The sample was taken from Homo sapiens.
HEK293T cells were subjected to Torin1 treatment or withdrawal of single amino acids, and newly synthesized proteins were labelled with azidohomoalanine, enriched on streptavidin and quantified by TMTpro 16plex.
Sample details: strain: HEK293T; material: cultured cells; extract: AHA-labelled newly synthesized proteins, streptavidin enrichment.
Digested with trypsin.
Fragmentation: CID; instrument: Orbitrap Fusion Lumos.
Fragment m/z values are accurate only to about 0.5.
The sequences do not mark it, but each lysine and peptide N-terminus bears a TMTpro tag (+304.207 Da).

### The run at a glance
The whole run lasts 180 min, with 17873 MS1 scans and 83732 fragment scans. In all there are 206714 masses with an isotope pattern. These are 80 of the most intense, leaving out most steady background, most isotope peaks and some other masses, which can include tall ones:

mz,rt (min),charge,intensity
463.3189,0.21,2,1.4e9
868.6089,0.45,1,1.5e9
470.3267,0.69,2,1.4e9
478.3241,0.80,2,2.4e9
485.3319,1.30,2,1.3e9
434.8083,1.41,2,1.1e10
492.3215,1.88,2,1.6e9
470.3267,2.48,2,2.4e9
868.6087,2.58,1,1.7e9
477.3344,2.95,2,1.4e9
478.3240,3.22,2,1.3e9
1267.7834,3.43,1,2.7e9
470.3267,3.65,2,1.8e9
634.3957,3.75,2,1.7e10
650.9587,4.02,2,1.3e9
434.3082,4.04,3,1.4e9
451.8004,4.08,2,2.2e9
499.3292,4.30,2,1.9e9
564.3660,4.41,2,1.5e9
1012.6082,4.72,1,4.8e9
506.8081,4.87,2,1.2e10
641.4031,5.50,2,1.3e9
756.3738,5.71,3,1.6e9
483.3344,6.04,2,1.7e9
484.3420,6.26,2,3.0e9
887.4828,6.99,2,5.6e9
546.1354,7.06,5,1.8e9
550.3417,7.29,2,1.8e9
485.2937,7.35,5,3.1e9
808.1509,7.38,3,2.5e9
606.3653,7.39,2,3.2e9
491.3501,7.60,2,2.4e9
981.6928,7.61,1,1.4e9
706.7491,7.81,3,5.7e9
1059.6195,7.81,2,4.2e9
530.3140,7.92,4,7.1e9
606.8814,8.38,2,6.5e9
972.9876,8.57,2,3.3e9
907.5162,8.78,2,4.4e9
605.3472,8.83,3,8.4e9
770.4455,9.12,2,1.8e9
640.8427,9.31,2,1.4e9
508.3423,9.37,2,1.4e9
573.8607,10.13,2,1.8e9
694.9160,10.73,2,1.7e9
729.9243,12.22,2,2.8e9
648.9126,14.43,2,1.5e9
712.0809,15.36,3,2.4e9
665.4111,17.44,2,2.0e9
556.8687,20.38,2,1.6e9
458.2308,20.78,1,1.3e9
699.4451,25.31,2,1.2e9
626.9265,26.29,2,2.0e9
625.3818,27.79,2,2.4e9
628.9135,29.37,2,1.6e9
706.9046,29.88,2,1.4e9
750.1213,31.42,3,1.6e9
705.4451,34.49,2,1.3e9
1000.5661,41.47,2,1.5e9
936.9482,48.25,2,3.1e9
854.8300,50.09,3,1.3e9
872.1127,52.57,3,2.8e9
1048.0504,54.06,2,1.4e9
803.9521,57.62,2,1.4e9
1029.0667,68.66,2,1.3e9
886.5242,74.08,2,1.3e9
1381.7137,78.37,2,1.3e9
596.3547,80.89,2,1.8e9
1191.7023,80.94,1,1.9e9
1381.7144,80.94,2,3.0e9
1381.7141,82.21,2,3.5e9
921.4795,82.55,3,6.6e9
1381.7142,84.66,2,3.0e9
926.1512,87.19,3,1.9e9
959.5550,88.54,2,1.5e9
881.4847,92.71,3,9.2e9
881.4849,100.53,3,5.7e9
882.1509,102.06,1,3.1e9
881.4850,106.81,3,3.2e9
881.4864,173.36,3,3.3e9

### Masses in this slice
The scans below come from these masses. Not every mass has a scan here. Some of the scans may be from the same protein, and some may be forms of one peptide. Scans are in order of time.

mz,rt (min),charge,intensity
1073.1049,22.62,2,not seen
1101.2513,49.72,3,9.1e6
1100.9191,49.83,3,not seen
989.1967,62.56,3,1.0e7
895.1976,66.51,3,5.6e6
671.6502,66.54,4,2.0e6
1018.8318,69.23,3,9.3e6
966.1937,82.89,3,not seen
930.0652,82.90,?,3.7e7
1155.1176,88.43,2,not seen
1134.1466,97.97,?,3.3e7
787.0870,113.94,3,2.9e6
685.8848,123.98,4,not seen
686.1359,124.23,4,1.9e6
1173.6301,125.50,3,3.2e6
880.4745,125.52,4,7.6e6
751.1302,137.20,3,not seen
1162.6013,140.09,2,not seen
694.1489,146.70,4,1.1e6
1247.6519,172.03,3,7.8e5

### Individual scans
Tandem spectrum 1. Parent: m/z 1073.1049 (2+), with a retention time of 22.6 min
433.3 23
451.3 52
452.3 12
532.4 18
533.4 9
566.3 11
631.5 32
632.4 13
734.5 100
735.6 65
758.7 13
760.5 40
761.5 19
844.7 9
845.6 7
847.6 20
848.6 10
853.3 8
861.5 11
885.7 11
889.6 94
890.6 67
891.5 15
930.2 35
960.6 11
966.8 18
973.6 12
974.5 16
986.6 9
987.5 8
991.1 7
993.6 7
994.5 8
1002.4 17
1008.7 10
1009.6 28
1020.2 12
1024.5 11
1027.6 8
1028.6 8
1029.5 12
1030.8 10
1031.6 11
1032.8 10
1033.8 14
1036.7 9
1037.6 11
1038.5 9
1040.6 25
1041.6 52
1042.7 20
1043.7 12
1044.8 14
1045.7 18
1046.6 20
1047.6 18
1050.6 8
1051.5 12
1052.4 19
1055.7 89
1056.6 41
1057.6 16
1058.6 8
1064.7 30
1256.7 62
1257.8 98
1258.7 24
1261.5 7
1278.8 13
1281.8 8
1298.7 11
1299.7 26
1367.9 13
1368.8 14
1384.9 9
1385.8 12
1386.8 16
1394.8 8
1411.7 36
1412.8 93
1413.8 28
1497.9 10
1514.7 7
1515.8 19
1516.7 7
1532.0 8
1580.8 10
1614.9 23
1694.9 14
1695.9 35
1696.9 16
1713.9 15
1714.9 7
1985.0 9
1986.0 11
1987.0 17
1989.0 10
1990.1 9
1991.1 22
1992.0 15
Putative peptide: QVVEEPSPQLPADK
Conf.: very strong, 99%
Runners-up: none
Source protein: Dual specificity mitogen-activated protein kinase kinase 6 (MAP2K6, P52564)
Labelled peaks: {"b_1": 433.3, "y_1": 451.3, "y_1 isotope": 452.3, "b_2": 532.4, "y_2": 566.3, "b_3": 631.5, "b_3 isotope": 632.4, "y_4": 734.5, "b_4": 760.5, "b_4 isotope": 761.5, "y_5": 847.6, "y_5 isotope": 848.6, "a_5": 861.5, "b_5": 889.6, "b_5 isotope": 890.6, "b_6": 986.6, "a_7": 1045.7, "y_7-NH3 or b_7-H2O": 1055.7, "y_9": 1256.7, "b_9-NH3": 1281.8, "b_9": 1298.7, "y_10-NH3": 1368.8, "y_10": 1385.8, "b_10-NH3": 1394.8, "b_10": 1411.7, "y_11": 1514.7, "b_13": 1694.9, "y_13-NH3": 1695.9, "y_13-NH3 isotope": 1696.9}

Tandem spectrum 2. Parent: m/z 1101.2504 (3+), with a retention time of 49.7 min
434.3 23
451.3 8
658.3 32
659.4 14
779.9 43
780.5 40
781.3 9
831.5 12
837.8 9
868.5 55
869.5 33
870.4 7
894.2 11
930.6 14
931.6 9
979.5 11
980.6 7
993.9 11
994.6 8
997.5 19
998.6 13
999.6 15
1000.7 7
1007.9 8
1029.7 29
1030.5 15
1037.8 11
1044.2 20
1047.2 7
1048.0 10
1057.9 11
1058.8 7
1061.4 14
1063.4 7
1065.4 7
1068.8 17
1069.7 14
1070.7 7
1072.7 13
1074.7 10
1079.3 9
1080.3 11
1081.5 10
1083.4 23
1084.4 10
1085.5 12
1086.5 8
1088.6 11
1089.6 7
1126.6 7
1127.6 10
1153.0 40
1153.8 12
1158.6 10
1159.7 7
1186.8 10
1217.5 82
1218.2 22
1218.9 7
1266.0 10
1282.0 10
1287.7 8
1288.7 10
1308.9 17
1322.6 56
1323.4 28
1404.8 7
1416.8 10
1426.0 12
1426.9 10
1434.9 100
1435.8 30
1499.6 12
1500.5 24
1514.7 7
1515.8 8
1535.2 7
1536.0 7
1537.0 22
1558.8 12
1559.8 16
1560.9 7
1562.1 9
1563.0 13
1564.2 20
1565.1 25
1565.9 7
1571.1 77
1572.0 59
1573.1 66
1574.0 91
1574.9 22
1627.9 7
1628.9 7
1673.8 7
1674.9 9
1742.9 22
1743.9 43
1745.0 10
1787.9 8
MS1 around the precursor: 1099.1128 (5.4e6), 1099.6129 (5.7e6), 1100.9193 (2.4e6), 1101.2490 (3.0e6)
Putative peptide: EPTQAVVEEQ(deam)VLDKEEPLPEEQR
Conf.: strong, 95%
Runners-up: none
Source protein: Band 4.1-like protein 2 (EPB41L2, O43491)
Labelled peaks: {"b_1": 434.3, "y_5": 658.3, "y_5 isotope": 659.4, "y_10++": 779.9, "b_5": 831.5, "y_11++": 837.8, "y_7": 868.5, "y_7 isotope": 869.5, "y_12++": 894.2, "b_6": 930.6, "b_6 isotope": 931.6, "y_8-H2O": 979.5, "y_8": 997.5, "y_8 isotope": 998.6, "b_7": 1029.7, "b_7 isotope": 1030.5, "y_15++": 1072.7, "b_14++": 1088.6, "y_9": 1126.6, "b_15++": 1153.0, "b_8": 1158.6, "b_8 isotope": 1159.7, "y_17++": 1186.8, "b_16++": 1217.5, "b_9": 1287.7, "b_18++": 1322.6, "b_10": 1416.8, "y_22++": 1434.9, "b_21++": 1500.5, "b_11": 1515.8, "y_10": 1558.8, "b_12": 1628.9, "y_11": 1673.8, "y_11 isotope": 1674.9, "b_13": 1743.9, "b_13 isotope": 1745.0}

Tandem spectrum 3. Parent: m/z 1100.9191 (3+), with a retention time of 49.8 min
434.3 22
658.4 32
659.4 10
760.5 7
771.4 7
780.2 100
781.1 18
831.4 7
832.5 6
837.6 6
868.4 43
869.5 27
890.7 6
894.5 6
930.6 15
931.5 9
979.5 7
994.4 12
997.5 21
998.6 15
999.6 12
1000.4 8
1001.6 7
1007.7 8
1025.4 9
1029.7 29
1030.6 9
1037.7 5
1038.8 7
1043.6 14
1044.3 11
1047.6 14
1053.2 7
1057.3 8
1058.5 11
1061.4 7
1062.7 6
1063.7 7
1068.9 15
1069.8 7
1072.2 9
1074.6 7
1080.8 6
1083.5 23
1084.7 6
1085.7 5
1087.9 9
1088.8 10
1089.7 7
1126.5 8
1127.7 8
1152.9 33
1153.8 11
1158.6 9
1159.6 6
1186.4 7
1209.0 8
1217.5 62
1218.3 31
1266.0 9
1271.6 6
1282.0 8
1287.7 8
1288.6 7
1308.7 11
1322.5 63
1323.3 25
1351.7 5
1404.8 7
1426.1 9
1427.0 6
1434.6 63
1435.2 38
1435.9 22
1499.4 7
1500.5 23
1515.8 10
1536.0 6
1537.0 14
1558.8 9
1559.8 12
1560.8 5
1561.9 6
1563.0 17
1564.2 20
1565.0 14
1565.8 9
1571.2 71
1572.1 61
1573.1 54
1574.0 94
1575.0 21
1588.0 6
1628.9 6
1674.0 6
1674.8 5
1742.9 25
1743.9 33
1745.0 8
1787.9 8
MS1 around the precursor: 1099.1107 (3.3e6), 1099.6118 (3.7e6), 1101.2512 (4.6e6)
Compared with scan 2, this peptide measures about 0.99 Da lighter. Shared peaks include scan 2's y_9, y_10, y_10++, y_11, y_11++, y_15++, y_17++ and y_22++.
Putative peptide: EPTQAVVEEQVLDKEEPLPEEQR
Conf.: very strong, 99%
Runners-up: none
Source protein: Band 4.1-like protein 2 (EPB41L2, O43491)
Labelled peaks: {"b_1": 434.3, "y_5": 658.4, "y_5 isotope": 659.4, "b_4": 760.5, "y_6": 771.4, "y_10++": 780.2, "b_5": 831.4, "y_11++": 837.6, "y_7": 868.4, "y_7 isotope": 869.5, "b_6": 930.6, "b_6 isotope": 931.5, "y_8-H2O": 979.5, "y_8": 997.5, "y_8 isotope": 998.6, "y_14++": 1007.7, "b_7": 1029.7, "b_7 isotope": 1030.6, "y_15++": 1072.2, "y_9": 1126.5, "b_15++": 1152.9, "b_8": 1158.6, "b_8 isotope": 1159.6, "y_17++": 1186.4, "b_16++": 1217.5, "b_17++": 1266.0, "b_9": 1287.7, "b_9 isotope": 1288.6, "b_18++": 1322.5, "y_22++": 1434.6, "b_20++": 1435.2, "y_10": 1558.8, "b_22++": 1564.2, "y_11": 1674.0, "y_11 isotope": 1674.8, "b_13": 1742.9}

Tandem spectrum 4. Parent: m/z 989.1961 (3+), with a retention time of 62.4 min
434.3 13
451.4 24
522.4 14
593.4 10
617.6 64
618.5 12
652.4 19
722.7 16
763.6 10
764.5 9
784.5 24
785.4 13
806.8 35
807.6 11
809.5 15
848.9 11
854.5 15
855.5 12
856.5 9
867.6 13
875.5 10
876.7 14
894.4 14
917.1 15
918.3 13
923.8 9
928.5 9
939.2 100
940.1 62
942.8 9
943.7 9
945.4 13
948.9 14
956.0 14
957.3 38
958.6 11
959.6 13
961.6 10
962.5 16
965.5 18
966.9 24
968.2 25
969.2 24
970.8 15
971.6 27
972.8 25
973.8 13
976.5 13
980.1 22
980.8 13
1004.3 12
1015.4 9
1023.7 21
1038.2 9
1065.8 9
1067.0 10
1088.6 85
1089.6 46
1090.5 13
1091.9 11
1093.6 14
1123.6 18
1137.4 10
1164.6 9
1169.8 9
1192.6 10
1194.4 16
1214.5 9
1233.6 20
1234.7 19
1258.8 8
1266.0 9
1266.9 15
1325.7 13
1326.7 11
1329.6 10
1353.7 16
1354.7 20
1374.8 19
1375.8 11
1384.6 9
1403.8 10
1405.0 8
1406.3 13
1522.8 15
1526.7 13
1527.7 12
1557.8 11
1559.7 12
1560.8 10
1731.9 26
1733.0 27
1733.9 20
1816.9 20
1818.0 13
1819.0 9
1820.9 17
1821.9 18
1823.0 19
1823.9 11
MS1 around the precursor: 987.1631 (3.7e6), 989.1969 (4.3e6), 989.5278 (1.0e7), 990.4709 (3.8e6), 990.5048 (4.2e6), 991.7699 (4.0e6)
Putative peptide: EPPPAYEPPAPAPLPPPSAPSLQ(deam)PSR
Conf.: weak, 55%
Runners-up: EPPPAYEPPAPAPLPPPSAPSLQPSR via the M+1 peak [very weak, 15%]
Either deamidation, or the instrument picked a heavier isotope.
Source protein: Secretory carrier-associated membrane protein 3 (SCAMP3, O14828), if the peptide is right
Labelled peaks under the best match: {"b_1": 434.3, "y_12++": 617.6, "y_16++": 806.8, "y_19++": 939.2, "b_6": 959.6, "y_20++": 1004.3, "b_7": 1088.6, "b_7 isotope": 1089.6, "y_11": 1137.4, "y_23++": 1169.8, "y_25++": 1266.9, "b_10": 1353.7, "b_14": 1731.9, "b_14 isotope": 1733.0}

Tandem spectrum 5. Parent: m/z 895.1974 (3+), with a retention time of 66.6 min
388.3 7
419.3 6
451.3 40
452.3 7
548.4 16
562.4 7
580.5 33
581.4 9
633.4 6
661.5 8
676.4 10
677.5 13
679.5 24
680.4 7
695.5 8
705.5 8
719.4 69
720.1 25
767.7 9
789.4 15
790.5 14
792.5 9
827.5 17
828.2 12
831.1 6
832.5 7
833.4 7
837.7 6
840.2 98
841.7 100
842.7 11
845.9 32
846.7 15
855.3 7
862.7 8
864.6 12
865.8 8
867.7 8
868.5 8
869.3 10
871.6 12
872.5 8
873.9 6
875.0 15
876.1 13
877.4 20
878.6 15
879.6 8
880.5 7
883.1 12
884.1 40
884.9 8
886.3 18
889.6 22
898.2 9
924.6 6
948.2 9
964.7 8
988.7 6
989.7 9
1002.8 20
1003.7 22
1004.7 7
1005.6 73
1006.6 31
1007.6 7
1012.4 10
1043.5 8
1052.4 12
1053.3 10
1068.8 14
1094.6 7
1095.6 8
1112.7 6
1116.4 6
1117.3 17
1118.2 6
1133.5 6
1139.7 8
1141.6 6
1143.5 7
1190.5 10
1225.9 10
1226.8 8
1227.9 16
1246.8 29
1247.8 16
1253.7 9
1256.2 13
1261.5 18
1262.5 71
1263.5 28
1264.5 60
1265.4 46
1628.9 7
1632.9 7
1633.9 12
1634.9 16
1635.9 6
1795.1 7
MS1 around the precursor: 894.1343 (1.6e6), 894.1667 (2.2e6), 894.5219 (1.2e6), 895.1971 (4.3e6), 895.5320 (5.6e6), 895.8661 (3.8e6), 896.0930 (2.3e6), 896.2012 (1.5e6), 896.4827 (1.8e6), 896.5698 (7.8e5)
Putative peptide: NELQTDKPFIPLVEK
Conf.: very strong, 99%
Runners-up: none
Source protein: Damage-control phosphatase ARMT1 (ARMT1, Q9H993)
Labelled peaks: {"b_1": 419.3, "y_1": 451.3, "y_1 isotope": 452.3, "b_2": 548.4, "y_2-H2O": 562.4, "y_2": 580.5, "y_2 isotope": 581.4, "a_3": 633.4, "b_3 or y_3-H2O": 661.5, "y_3": 679.5, "y_3 isotope": 680.4, "b_7++": 719.4, "b_4": 789.4, "y_4": 792.5, "y_9-H2O++": 831.1, "b_9-H2O++": 832.5, "y_9++": 840.2, "b_9++": 841.7, "y_5-H2O": 871.6, "y_5": 889.6, "b_10++": 898.2, "y_11++": 948.2, "b_6": 1005.6, "b_6 isotope": 1006.6, "y_12++": 1012.4, "y_13++": 1068.8, "b_14++": 1117.3, "y_14++": 1133.5, "y_8": 1246.8, "y_8 isotope": 1247.8, "b_10": 1795.1}

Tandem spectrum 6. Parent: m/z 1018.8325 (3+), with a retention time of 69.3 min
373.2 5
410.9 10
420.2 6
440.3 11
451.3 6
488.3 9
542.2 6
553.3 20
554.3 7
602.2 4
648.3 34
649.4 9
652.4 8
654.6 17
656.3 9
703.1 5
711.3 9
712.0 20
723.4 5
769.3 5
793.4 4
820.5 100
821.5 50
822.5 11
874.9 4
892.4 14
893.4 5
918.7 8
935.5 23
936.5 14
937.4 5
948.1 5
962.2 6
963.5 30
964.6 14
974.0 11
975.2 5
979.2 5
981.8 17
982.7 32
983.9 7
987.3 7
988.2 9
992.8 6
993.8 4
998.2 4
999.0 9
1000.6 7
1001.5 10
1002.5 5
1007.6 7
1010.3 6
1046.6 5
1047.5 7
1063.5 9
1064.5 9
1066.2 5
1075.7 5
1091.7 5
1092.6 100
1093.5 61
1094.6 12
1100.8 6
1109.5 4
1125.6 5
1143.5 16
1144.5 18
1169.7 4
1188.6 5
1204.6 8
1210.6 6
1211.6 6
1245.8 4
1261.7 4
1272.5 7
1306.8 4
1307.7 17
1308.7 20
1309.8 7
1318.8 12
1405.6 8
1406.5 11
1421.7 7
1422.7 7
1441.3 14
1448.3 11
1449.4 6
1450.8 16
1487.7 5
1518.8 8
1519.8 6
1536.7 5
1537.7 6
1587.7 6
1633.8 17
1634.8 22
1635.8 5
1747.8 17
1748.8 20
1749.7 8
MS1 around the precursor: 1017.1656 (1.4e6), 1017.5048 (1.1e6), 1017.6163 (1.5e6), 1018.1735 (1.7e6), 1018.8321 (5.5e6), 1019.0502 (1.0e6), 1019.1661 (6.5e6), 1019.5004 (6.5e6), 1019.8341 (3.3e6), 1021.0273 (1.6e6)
Putative peptide: DGGNPFAEPSELDNPFQDPAVIQHR
Conf.: very strong, 99%
Runners-up: none
Source protein: Secretory carrier-associated membrane protein 3 (SCAMP3, O14828)
Labelled peaks: {"y_7++": 410.9, "b_1": 420.2, "y_3": 440.3, "y_4": 553.3, "y_4 isotope": 554.3, "b_4": 648.3, "b_4 isotope": 649.4, "y_5": 652.4, "y_12++": 711.3, "y_6": 723.4, "y_7": 820.5, "y_7 isotope": 821.5, "b_6": 892.4, "b_6 isotope": 893.4, "y_8": 935.5, "y_8 isotope": 936.5, "b_7": 963.5, "b_7 isotope": 964.6, "y_17++": 981.8, "y_9": 1063.5, "b_8": 1092.6, "b_8 isotope": 1093.5, "y_10": 1210.6, "y_10 isotope": 1211.6, "y_11": 1307.7, "b_11": 1405.6, "y_12": 1421.7, "y_12 isotope": 1422.7, "b_12": 1518.8, "y_13": 1536.7, "y_13 isotope": 1537.7, "b_13": 1633.8, "b_14": 1747.8, "b_14 isotope": 1748.8}

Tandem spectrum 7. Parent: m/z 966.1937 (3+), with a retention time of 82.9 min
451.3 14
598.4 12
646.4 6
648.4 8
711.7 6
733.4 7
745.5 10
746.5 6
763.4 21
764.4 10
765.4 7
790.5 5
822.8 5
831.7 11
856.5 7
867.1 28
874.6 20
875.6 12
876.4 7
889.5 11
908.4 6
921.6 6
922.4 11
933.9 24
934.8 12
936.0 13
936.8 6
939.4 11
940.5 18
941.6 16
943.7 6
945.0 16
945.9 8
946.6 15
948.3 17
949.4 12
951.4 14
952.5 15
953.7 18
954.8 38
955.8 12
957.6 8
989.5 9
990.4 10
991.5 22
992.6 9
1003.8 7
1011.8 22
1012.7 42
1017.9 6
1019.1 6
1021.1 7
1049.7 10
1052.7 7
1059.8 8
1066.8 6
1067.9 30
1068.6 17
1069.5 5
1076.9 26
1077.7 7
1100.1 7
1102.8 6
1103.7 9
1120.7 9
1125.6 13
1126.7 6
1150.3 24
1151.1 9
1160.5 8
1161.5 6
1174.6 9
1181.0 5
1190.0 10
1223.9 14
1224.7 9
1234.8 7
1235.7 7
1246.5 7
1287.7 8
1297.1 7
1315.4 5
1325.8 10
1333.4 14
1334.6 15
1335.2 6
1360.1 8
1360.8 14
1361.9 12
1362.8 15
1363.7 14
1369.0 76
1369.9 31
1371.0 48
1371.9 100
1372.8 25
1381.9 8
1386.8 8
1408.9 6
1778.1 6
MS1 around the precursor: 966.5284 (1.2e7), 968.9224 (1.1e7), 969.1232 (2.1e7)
Putative peptide: TIEDLDENQLKDEFFK
Conf.: very strong, 99%
Runners-up: none
Source protein: Damage-control phosphatase ARMT1 (ARMT1, Q9H993)
Labelled peaks: {"y_1": 451.3, "y_2": 598.4, "b_3": 648.4, "y_6++": 711.7, "y_3": 745.5, "y_3 isotope": 746.5, "b_4": 763.4, "b_4 isotope": 764.4, "y_4-H2O": 856.5, "y_4": 874.6, "y_4 isotope": 875.6, "y_9++": 889.5, "y_10++": 953.7, "b_11++": 954.8, "y_5": 989.5, "b_6": 991.5, "b_6 isotope": 992.6, "y_12++": 1067.9, "b_13++": 1076.9, "b_7": 1120.7, "y_13++": 1125.6, "b_14++": 1150.3, "y_14++": 1190.0, "b_15++": 1223.9, "b_8": 1234.8, "b_9": 1362.8, "b_9 isotope": 1363.7}

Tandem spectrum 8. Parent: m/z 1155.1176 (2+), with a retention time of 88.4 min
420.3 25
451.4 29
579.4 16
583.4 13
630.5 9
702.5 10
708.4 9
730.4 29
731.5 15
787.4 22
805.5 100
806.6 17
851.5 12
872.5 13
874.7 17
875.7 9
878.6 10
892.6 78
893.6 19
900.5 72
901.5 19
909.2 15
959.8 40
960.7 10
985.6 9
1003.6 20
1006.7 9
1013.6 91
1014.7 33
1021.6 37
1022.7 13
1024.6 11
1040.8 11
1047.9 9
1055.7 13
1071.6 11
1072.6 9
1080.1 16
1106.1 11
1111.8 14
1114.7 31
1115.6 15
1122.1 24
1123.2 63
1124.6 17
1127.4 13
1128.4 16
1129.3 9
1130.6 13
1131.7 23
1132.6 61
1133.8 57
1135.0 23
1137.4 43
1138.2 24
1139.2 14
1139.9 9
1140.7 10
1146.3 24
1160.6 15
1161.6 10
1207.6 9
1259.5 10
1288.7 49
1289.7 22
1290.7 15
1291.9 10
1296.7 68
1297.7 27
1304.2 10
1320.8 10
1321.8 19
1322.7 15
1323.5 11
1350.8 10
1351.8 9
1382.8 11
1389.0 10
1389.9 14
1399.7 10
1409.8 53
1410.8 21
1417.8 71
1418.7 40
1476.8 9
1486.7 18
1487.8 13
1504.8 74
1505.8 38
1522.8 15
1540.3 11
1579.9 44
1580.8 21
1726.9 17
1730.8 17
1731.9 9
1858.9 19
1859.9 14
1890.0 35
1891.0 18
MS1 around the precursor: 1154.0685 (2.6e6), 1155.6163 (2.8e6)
Putative peptide: DYFGLLFQESPEQK
Conf.: very strong, 99%
Runners-up: none
Source protein: Band 4.1-like protein 2 (EPB41L2, O43491)
Labelled peaks: {"b_1": 420.3, "y_1": 451.4, "y_2": 579.4, "b_2": 583.4, "a_3": 702.5, "y_3": 708.4, "b_3": 730.4, "b_3 isotope": 731.5, "b_4": 787.4, "y_4": 805.5, "y_4 isotope": 806.6, "a_5": 872.5, "y_5": 892.6, "y_5 isotope": 893.6, "b_5": 900.5, "b_5 isotope": 901.5, "a_6": 985.6, "y_6-H2O": 1003.6, "b_6": 1013.6, "b_6 isotope": 1014.7, "y_6": 1021.6, "y_6 isotope": 1022.7, "y_7-H2O": 1131.7, "y_7-NH3 or a_7": 1132.6, "p-H2O++": 1146.3, "b_7": 1160.6, "b_7 isotope": 1161.6, "b_8": 1288.7, "b_8 isotope": 1289.7, "y_8": 1296.7, "y_8 isotope": 1297.7, "b_9-H2O": 1399.7, "y_9": 1409.8, "y_9 isotope": 1410.8, "b_9": 1417.8, "b_9 isotope": 1418.7, "a_10": 1476.8, "b_10-H2O": 1486.7, "b_10": 1504.8, "b_10 isotope": 1505.8, "y_10": 1522.8, "y_11": 1579.9, "y_11 isotope": 1580.8, "y_12": 1726.9, "b_12": 1730.8, "b_12 isotope": 1731.9, "b_13": 1858.9, "b_13 isotope": 1859.9, "y_13": 1890.0, "y_13 isotope": 1891.0}

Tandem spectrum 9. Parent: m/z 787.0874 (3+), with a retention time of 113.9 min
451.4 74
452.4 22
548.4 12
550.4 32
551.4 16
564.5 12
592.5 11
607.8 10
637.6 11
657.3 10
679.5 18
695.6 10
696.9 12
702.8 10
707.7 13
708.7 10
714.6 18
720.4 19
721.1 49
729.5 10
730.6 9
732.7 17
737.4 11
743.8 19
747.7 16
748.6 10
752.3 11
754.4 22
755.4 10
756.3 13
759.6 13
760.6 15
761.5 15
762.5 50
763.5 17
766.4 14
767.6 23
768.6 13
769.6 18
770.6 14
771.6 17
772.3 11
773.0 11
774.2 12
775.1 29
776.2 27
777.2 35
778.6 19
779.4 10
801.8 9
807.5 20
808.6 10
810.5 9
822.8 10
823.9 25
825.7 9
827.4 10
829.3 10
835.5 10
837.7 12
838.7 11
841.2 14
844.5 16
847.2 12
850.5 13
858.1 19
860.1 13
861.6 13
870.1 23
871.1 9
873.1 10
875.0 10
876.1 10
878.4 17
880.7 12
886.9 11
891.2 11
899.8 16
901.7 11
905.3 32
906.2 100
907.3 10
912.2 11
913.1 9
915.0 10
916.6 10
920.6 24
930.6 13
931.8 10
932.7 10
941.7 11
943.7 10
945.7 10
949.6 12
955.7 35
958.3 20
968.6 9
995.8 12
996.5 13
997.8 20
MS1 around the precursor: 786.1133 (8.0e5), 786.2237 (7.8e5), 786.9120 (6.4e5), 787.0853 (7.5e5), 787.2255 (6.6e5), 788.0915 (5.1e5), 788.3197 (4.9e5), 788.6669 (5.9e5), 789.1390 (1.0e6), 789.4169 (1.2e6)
Putative peptide: QDFDQMLQEIQEVK
Conf.: very strong, 98%
Runners-up: none
Source protein: Proton-coupled zinc antiporter SLC30A9, mitochondrial (SLC30A9, Q6PML9)
Labelled peaks: {"y_1": 451.4, "y_1 isotope": 452.4, "b_2": 548.4, "y_2": 550.4, "y_3": 679.5, "b_10++": 777.2, "y_4": 807.5, "y_4 isotope": 808.6, "b_4": 810.5, "b_12++": 905.3, "y_5": 920.6}

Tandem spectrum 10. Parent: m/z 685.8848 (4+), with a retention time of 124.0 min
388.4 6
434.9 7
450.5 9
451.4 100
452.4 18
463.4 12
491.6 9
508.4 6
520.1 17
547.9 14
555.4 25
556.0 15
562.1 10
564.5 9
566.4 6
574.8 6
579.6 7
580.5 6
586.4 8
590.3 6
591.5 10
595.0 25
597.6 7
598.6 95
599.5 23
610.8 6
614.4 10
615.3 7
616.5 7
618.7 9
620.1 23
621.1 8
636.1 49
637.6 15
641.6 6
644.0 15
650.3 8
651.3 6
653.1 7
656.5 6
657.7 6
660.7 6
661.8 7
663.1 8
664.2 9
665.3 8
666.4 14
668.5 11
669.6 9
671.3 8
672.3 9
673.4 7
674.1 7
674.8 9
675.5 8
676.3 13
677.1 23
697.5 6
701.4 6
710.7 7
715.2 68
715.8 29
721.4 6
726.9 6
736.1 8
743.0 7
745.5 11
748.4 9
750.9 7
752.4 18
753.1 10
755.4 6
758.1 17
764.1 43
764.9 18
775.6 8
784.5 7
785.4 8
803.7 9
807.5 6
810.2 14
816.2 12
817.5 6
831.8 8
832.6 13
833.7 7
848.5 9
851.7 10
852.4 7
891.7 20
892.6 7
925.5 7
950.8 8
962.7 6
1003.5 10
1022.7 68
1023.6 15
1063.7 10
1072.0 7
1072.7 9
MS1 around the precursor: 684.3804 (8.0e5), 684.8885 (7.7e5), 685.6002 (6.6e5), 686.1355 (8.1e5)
Putative peptide: IHEAIIQSPPIDYFDVFK
Conf.: very strong, 99%
Runners-up: none
Source protein: Damage-control phosphatase ARMT1 (ARMT1, Q9H993)
Labelled peaks: {"y_1": 451.4, "y_1 isotope": 452.4, "b_6++": 491.6, "b_2": 555.4, "y_6++": 562.1, "y_2": 598.6, "y_2 isotope": 599.5, "a_3": 656.5, "b_3-H2O": 666.4, "y_3": 697.5, "b_4": 755.4, "b_12++": 810.2, "b_13++": 891.7, "b_15++": 1022.7}

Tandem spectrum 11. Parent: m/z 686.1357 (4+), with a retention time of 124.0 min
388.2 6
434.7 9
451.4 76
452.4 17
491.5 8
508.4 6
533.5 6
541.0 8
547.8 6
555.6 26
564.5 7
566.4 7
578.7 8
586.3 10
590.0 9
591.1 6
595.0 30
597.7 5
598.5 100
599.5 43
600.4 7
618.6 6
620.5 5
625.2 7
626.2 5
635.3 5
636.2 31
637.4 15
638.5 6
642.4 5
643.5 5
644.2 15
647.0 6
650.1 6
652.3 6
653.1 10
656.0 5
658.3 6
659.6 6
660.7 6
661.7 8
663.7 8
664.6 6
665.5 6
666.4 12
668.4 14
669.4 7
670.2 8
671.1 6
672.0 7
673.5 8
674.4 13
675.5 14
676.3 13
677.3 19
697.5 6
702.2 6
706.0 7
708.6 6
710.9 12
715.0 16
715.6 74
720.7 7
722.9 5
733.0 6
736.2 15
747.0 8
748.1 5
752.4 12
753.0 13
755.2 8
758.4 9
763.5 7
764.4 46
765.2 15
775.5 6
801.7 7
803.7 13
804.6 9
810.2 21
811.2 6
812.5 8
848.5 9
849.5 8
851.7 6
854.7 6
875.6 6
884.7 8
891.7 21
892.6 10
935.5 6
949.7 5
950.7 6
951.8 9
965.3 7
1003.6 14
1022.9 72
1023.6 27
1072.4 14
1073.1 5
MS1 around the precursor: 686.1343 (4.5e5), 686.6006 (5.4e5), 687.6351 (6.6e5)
Putative peptide: IHEAIIQSPPIDYFDVFK via the M+1 peak
Conf.: moderate, 80%
Runners-up: IHEAIIQ(deam)SPPIDYFDVFK [very weak, 15%]
Either deamidation, or the instrument picked a heavier isotope.
Source protein: Damage-control phosphatase ARMT1 (ARMT1, Q9H993)
Labelled peaks under the best match: {"y_1": 451.4, "y_1 isotope": 452.4, "b_7++ or b_2": 555.6, "y_2": 598.5, "y_2 isotope": 599.5, "b_3-H2O": 666.4, "b_12++": 810.2, "y_4": 812.5, "b_13++": 891.7, "b_15++": 1022.9, "b_16++": 1072.4}

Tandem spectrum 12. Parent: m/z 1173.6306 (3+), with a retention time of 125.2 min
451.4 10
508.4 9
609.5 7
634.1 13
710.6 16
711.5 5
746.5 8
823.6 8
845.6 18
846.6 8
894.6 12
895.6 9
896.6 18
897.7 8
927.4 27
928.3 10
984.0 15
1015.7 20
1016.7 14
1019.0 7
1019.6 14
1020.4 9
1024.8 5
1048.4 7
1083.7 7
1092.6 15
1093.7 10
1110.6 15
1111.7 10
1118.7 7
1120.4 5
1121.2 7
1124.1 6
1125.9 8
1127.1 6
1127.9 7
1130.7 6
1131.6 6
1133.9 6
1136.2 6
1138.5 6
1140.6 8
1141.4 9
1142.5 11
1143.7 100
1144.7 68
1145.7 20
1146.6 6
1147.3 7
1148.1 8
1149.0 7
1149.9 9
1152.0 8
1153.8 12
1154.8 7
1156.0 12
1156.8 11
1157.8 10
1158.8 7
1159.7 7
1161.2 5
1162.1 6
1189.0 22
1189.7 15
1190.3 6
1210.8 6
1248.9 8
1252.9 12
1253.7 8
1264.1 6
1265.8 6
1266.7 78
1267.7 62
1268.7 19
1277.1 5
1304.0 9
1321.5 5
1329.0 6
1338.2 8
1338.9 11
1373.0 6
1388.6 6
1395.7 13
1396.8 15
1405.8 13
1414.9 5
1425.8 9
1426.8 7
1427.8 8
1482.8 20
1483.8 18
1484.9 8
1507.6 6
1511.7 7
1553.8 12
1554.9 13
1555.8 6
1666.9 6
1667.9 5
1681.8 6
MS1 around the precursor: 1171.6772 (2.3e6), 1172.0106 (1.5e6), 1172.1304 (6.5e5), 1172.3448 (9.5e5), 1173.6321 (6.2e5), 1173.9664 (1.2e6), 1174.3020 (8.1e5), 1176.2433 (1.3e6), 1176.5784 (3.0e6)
Putative peptide: AEIQVGLQPGQGEQLLASEPSWWTTGK
Conf.: very strong, 99%
Runners-up: none
Source protein: Damage-control phosphatase ARMT1 (ARMT1, Q9H993)
Labelled peaks: {"y_1": 451.4, "y_2": 508.4, "y_3": 609.5, "y_8++": 634.1, "y_4": 710.6, "y_4 isotope": 711.5, "b_4": 746.5, "b_5": 845.6, "b_5 isotope": 846.6, "y_5": 896.6, "y_5 isotope": 897.7, "b_15++": 927.4, "b_16++": 984.0, "b_7": 1015.7, "b_7 isotope": 1016.7, "b_8": 1143.7, "b_8 isotope": 1144.7, "y_19++": 1189.0, "y_20++": 1252.9, "y_8": 1266.7, "y_8 isotope": 1267.7, "y_9": 1395.7, "b_11": 1425.8, "b_11 isotope": 1426.8, "y_10 or b_12": 1482.8, "y_11": 1553.8, "y_11 isotope": 1554.9, "y_12": 1666.9, "y_12 isotope": 1667.9}

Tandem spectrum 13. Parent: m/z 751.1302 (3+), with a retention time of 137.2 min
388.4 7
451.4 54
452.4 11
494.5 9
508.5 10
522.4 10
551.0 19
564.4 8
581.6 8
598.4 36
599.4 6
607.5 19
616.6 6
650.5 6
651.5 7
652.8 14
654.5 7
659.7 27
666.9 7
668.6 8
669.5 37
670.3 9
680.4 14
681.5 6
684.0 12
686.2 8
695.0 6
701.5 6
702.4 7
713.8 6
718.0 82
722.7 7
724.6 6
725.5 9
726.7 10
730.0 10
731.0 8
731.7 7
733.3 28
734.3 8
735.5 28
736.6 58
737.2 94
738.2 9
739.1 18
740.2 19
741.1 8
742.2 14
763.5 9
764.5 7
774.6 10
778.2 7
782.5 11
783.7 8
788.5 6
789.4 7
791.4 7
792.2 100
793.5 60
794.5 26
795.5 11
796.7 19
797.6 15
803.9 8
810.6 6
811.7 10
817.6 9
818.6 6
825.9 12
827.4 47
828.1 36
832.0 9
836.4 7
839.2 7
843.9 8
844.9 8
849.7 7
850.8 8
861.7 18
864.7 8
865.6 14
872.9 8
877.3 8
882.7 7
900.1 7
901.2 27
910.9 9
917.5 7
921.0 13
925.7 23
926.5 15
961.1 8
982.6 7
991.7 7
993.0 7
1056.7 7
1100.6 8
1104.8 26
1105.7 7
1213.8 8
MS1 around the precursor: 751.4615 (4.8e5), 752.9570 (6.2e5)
Putative peptide: AQLQELLLQQIAFK
Conf.: strong, 90%
Runners-up: none
Source protein: Transcription factor Dp-2 (TFDP2, Q14188)
Labelled peaks: {"y_1": 451.4, "y_1 isotope": 452.4, "b_7++": 551.0, "y_2": 598.4, "b_8++": 607.5, "y_3-H2O": 651.5, "y_3": 669.5, "y_3 isotope": 670.3, "b_10-H2O++": 726.7, "b_10++": 735.5, "y_4": 782.5, "b_11++": 792.2, "b_12++": 827.4, "b_13++": 901.2, "b_7": 1100.6, "b_8": 1213.8}

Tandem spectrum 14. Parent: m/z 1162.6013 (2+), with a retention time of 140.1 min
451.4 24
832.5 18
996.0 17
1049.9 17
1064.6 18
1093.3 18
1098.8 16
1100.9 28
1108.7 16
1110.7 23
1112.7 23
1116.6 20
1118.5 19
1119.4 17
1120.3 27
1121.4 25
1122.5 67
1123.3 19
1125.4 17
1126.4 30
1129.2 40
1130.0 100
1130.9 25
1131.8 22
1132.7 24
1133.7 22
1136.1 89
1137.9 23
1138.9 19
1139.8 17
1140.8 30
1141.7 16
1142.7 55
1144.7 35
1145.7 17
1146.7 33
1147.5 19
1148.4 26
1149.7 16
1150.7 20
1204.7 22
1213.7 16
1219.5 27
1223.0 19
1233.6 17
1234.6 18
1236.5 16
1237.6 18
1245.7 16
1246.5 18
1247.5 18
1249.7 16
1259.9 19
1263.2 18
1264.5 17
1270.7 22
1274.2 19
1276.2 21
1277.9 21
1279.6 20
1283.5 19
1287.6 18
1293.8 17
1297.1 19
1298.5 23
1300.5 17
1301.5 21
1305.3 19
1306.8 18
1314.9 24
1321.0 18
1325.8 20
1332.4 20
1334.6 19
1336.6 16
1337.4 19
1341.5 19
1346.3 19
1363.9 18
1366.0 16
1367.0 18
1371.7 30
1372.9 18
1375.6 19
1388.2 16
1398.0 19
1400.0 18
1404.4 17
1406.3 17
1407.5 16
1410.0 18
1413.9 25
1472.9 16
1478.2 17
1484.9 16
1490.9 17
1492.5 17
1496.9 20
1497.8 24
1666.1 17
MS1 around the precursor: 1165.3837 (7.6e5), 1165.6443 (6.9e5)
Putative peptide: none found

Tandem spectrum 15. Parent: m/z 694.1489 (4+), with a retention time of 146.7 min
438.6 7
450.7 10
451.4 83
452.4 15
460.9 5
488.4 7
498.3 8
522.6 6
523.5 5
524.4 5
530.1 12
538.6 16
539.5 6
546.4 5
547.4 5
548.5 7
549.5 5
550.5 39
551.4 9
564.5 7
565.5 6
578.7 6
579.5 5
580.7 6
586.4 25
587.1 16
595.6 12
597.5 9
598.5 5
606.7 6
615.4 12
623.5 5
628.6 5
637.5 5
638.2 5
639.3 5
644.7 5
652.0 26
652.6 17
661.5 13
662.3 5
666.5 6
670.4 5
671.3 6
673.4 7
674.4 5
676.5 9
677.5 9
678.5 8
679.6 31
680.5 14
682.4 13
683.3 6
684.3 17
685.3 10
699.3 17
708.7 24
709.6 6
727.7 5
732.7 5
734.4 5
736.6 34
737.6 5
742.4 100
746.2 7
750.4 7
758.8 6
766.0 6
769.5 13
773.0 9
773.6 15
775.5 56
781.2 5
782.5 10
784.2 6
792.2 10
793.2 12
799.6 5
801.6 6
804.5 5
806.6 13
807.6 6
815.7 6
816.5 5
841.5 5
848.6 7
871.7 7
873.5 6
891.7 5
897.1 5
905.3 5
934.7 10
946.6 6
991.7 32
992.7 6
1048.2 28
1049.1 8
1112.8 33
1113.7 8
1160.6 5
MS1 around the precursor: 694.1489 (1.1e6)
Putative peptide: QIMQAVTLILEGEHNIEVK
Conf.: very strong, 99%
Runners-up: none
Source protein: Armadillo repeat-containing protein 8 (ARMC8, Q8IUR7)
Labelled peaks: {"y_1": 451.4, "y_1 isotope": 452.4, "b_2": 546.4, "y_2": 550.5, "y_2 isotope": 551.4, "y_7++": 587.1, "y_8++": 615.4, "b_9++": 652.0, "y_3-H2O": 661.5, "y_3-H2O isotope": 662.3, "b_3": 677.5, "y_3": 679.6, "y_3 isotope": 680.5, "b_10++": 708.7, "y_10++": 736.6, "b_11++": 773.0, "y_11++": 793.2, "b_14++": 934.7, "b_15++": 991.7, "b_16++": 1048.2, "b_17++": 1112.8}

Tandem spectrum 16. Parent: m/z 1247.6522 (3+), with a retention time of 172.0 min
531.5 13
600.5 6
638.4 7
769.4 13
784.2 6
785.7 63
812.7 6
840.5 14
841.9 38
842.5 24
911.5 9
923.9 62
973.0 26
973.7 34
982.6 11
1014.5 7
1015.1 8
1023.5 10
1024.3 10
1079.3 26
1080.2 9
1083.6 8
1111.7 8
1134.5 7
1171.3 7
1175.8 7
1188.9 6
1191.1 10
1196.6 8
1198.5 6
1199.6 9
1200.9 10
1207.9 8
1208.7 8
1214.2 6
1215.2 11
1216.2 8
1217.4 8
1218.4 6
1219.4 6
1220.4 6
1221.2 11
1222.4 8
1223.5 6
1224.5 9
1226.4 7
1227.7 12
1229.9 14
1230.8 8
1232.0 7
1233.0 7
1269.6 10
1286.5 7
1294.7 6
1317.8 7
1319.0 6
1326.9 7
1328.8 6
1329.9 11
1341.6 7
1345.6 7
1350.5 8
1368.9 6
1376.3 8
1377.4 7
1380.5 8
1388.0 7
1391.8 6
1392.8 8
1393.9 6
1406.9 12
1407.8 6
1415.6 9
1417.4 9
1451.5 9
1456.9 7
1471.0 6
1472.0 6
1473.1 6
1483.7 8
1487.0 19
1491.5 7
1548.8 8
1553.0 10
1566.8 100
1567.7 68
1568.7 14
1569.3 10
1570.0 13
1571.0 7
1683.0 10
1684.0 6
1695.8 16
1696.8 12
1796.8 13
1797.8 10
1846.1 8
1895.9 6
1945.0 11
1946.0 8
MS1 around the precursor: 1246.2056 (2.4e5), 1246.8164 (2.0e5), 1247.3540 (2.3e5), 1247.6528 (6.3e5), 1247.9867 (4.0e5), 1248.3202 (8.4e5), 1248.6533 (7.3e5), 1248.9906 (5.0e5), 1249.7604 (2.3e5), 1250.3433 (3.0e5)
Putative peptide: IIPALSNWEQILYVTEPEAWTAAAMYQATR
Conf.: very strong, 99%
Runners-up: none
Source protein: Bystin (BYSL, Q13895)
Labelled peaks: {"b_2": 531.5, "y_5": 638.4, "y_6": 769.4, "b_11++": 785.7, "b_5": 812.7, "y_7": 840.5, "b_12++": 841.9, "y_8": 911.5, "b_13++": 923.9, "y_9": 982.6, "b_15++": 1023.5, "b_16-H2O++": 1079.3, "y_10": 1083.6, "b_8": 1199.6, "b_19-H2O++": 1227.7, "y_11": 1269.6, "b_9": 1328.8, "b_20++": 1329.9, "b_21++": 1380.5, "b_22-H2O++": 1406.9, "b_23++": 1451.5, "b_10": 1456.9, "b_24++": 1487.0, "y_14": 1566.8, "y_14 isotope": 1567.7, "b_11": 1570.0, "b_11 isotope": 1571.0, "b_12": 1683.0, "b_12 isotope": 1684.0, "y_15": 1695.8, "y_15 isotope": 1696.8, "y_16": 1796.8, "y_16 isotope": 1797.8, "b_13": 1846.1, "y_17": 1895.9, "b_14": 1945.0, "b_14 isotope": 1946.0}

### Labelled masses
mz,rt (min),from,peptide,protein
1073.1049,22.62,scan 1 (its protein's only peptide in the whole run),QVVEEPSPQLPADK,MAP2K6 (rests on one peptide)
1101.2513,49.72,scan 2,EPTQAVVEEQ(deam)VLDKEEPLPEEQR,EPB41L2
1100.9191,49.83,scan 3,EPTQAVVEEQVLDKEEPLPEEQR,EPB41L2
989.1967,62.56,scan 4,EPPPAYEPPAPAPLPPPSAPSLQ(deam)PSR (uncertain),"SCAMP3, if the peptide is right"
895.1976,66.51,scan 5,NELQTDKPFIPLVEK,ARMT1
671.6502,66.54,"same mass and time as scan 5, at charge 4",NELQTDKPFIPLVEK,ARMT1
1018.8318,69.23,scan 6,DGGNPFAEPSELDNPFQDPAVIQHR,SCAMP3
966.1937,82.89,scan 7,TIEDLDENQLKDEFFK,ARMT1
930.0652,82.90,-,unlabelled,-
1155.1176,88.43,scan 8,DYFGLLFQESPEQK,EPB41L2
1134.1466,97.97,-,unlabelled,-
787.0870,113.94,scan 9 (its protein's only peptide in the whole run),QDFDQMLQEIQEVK,SLC30A9 (rests on one peptide)
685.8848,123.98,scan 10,IHEAIIQSPPIDYFDVFK,ARMT1
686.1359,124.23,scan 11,IHEAIIQSPPIDYFDVFK via the M+1 peak (uncertain),ARMT1
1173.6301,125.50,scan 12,AEIQVGLQPGQGEQLLASEPSWWTTGK,ARMT1
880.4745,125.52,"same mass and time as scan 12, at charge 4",AEIQVGLQPGQGEQLLASEPSWWTTGK,ARMT1
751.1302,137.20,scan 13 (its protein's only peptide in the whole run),AQLQELLLQQIAFK,TFDP2 (rests on one peptide)
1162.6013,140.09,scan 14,unlabelled,-
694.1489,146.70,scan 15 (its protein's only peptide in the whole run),QIMQAVTLILEGEHNIEVK,ARMC8 (rests on one peptide)
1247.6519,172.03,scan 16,IIPALSNWEQILYVTEPEAWTAAAMYQATR,BYSL

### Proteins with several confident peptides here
- Scans 2, 3 and 8: 2 peptides of Band 4.1-like protein 2 (EPB41L2, O43491). These scans cover residues 101-123 and 257-270 of its 1005 residues.
- Scans 5, 7, 10, 11 and 12: 4 peptides of Damage-control phosphatase ARMT1 (ARMT1, Q9H993). These scans cover residues 67-81, 124-141, 168-183 and 405-431 of its 441 residues.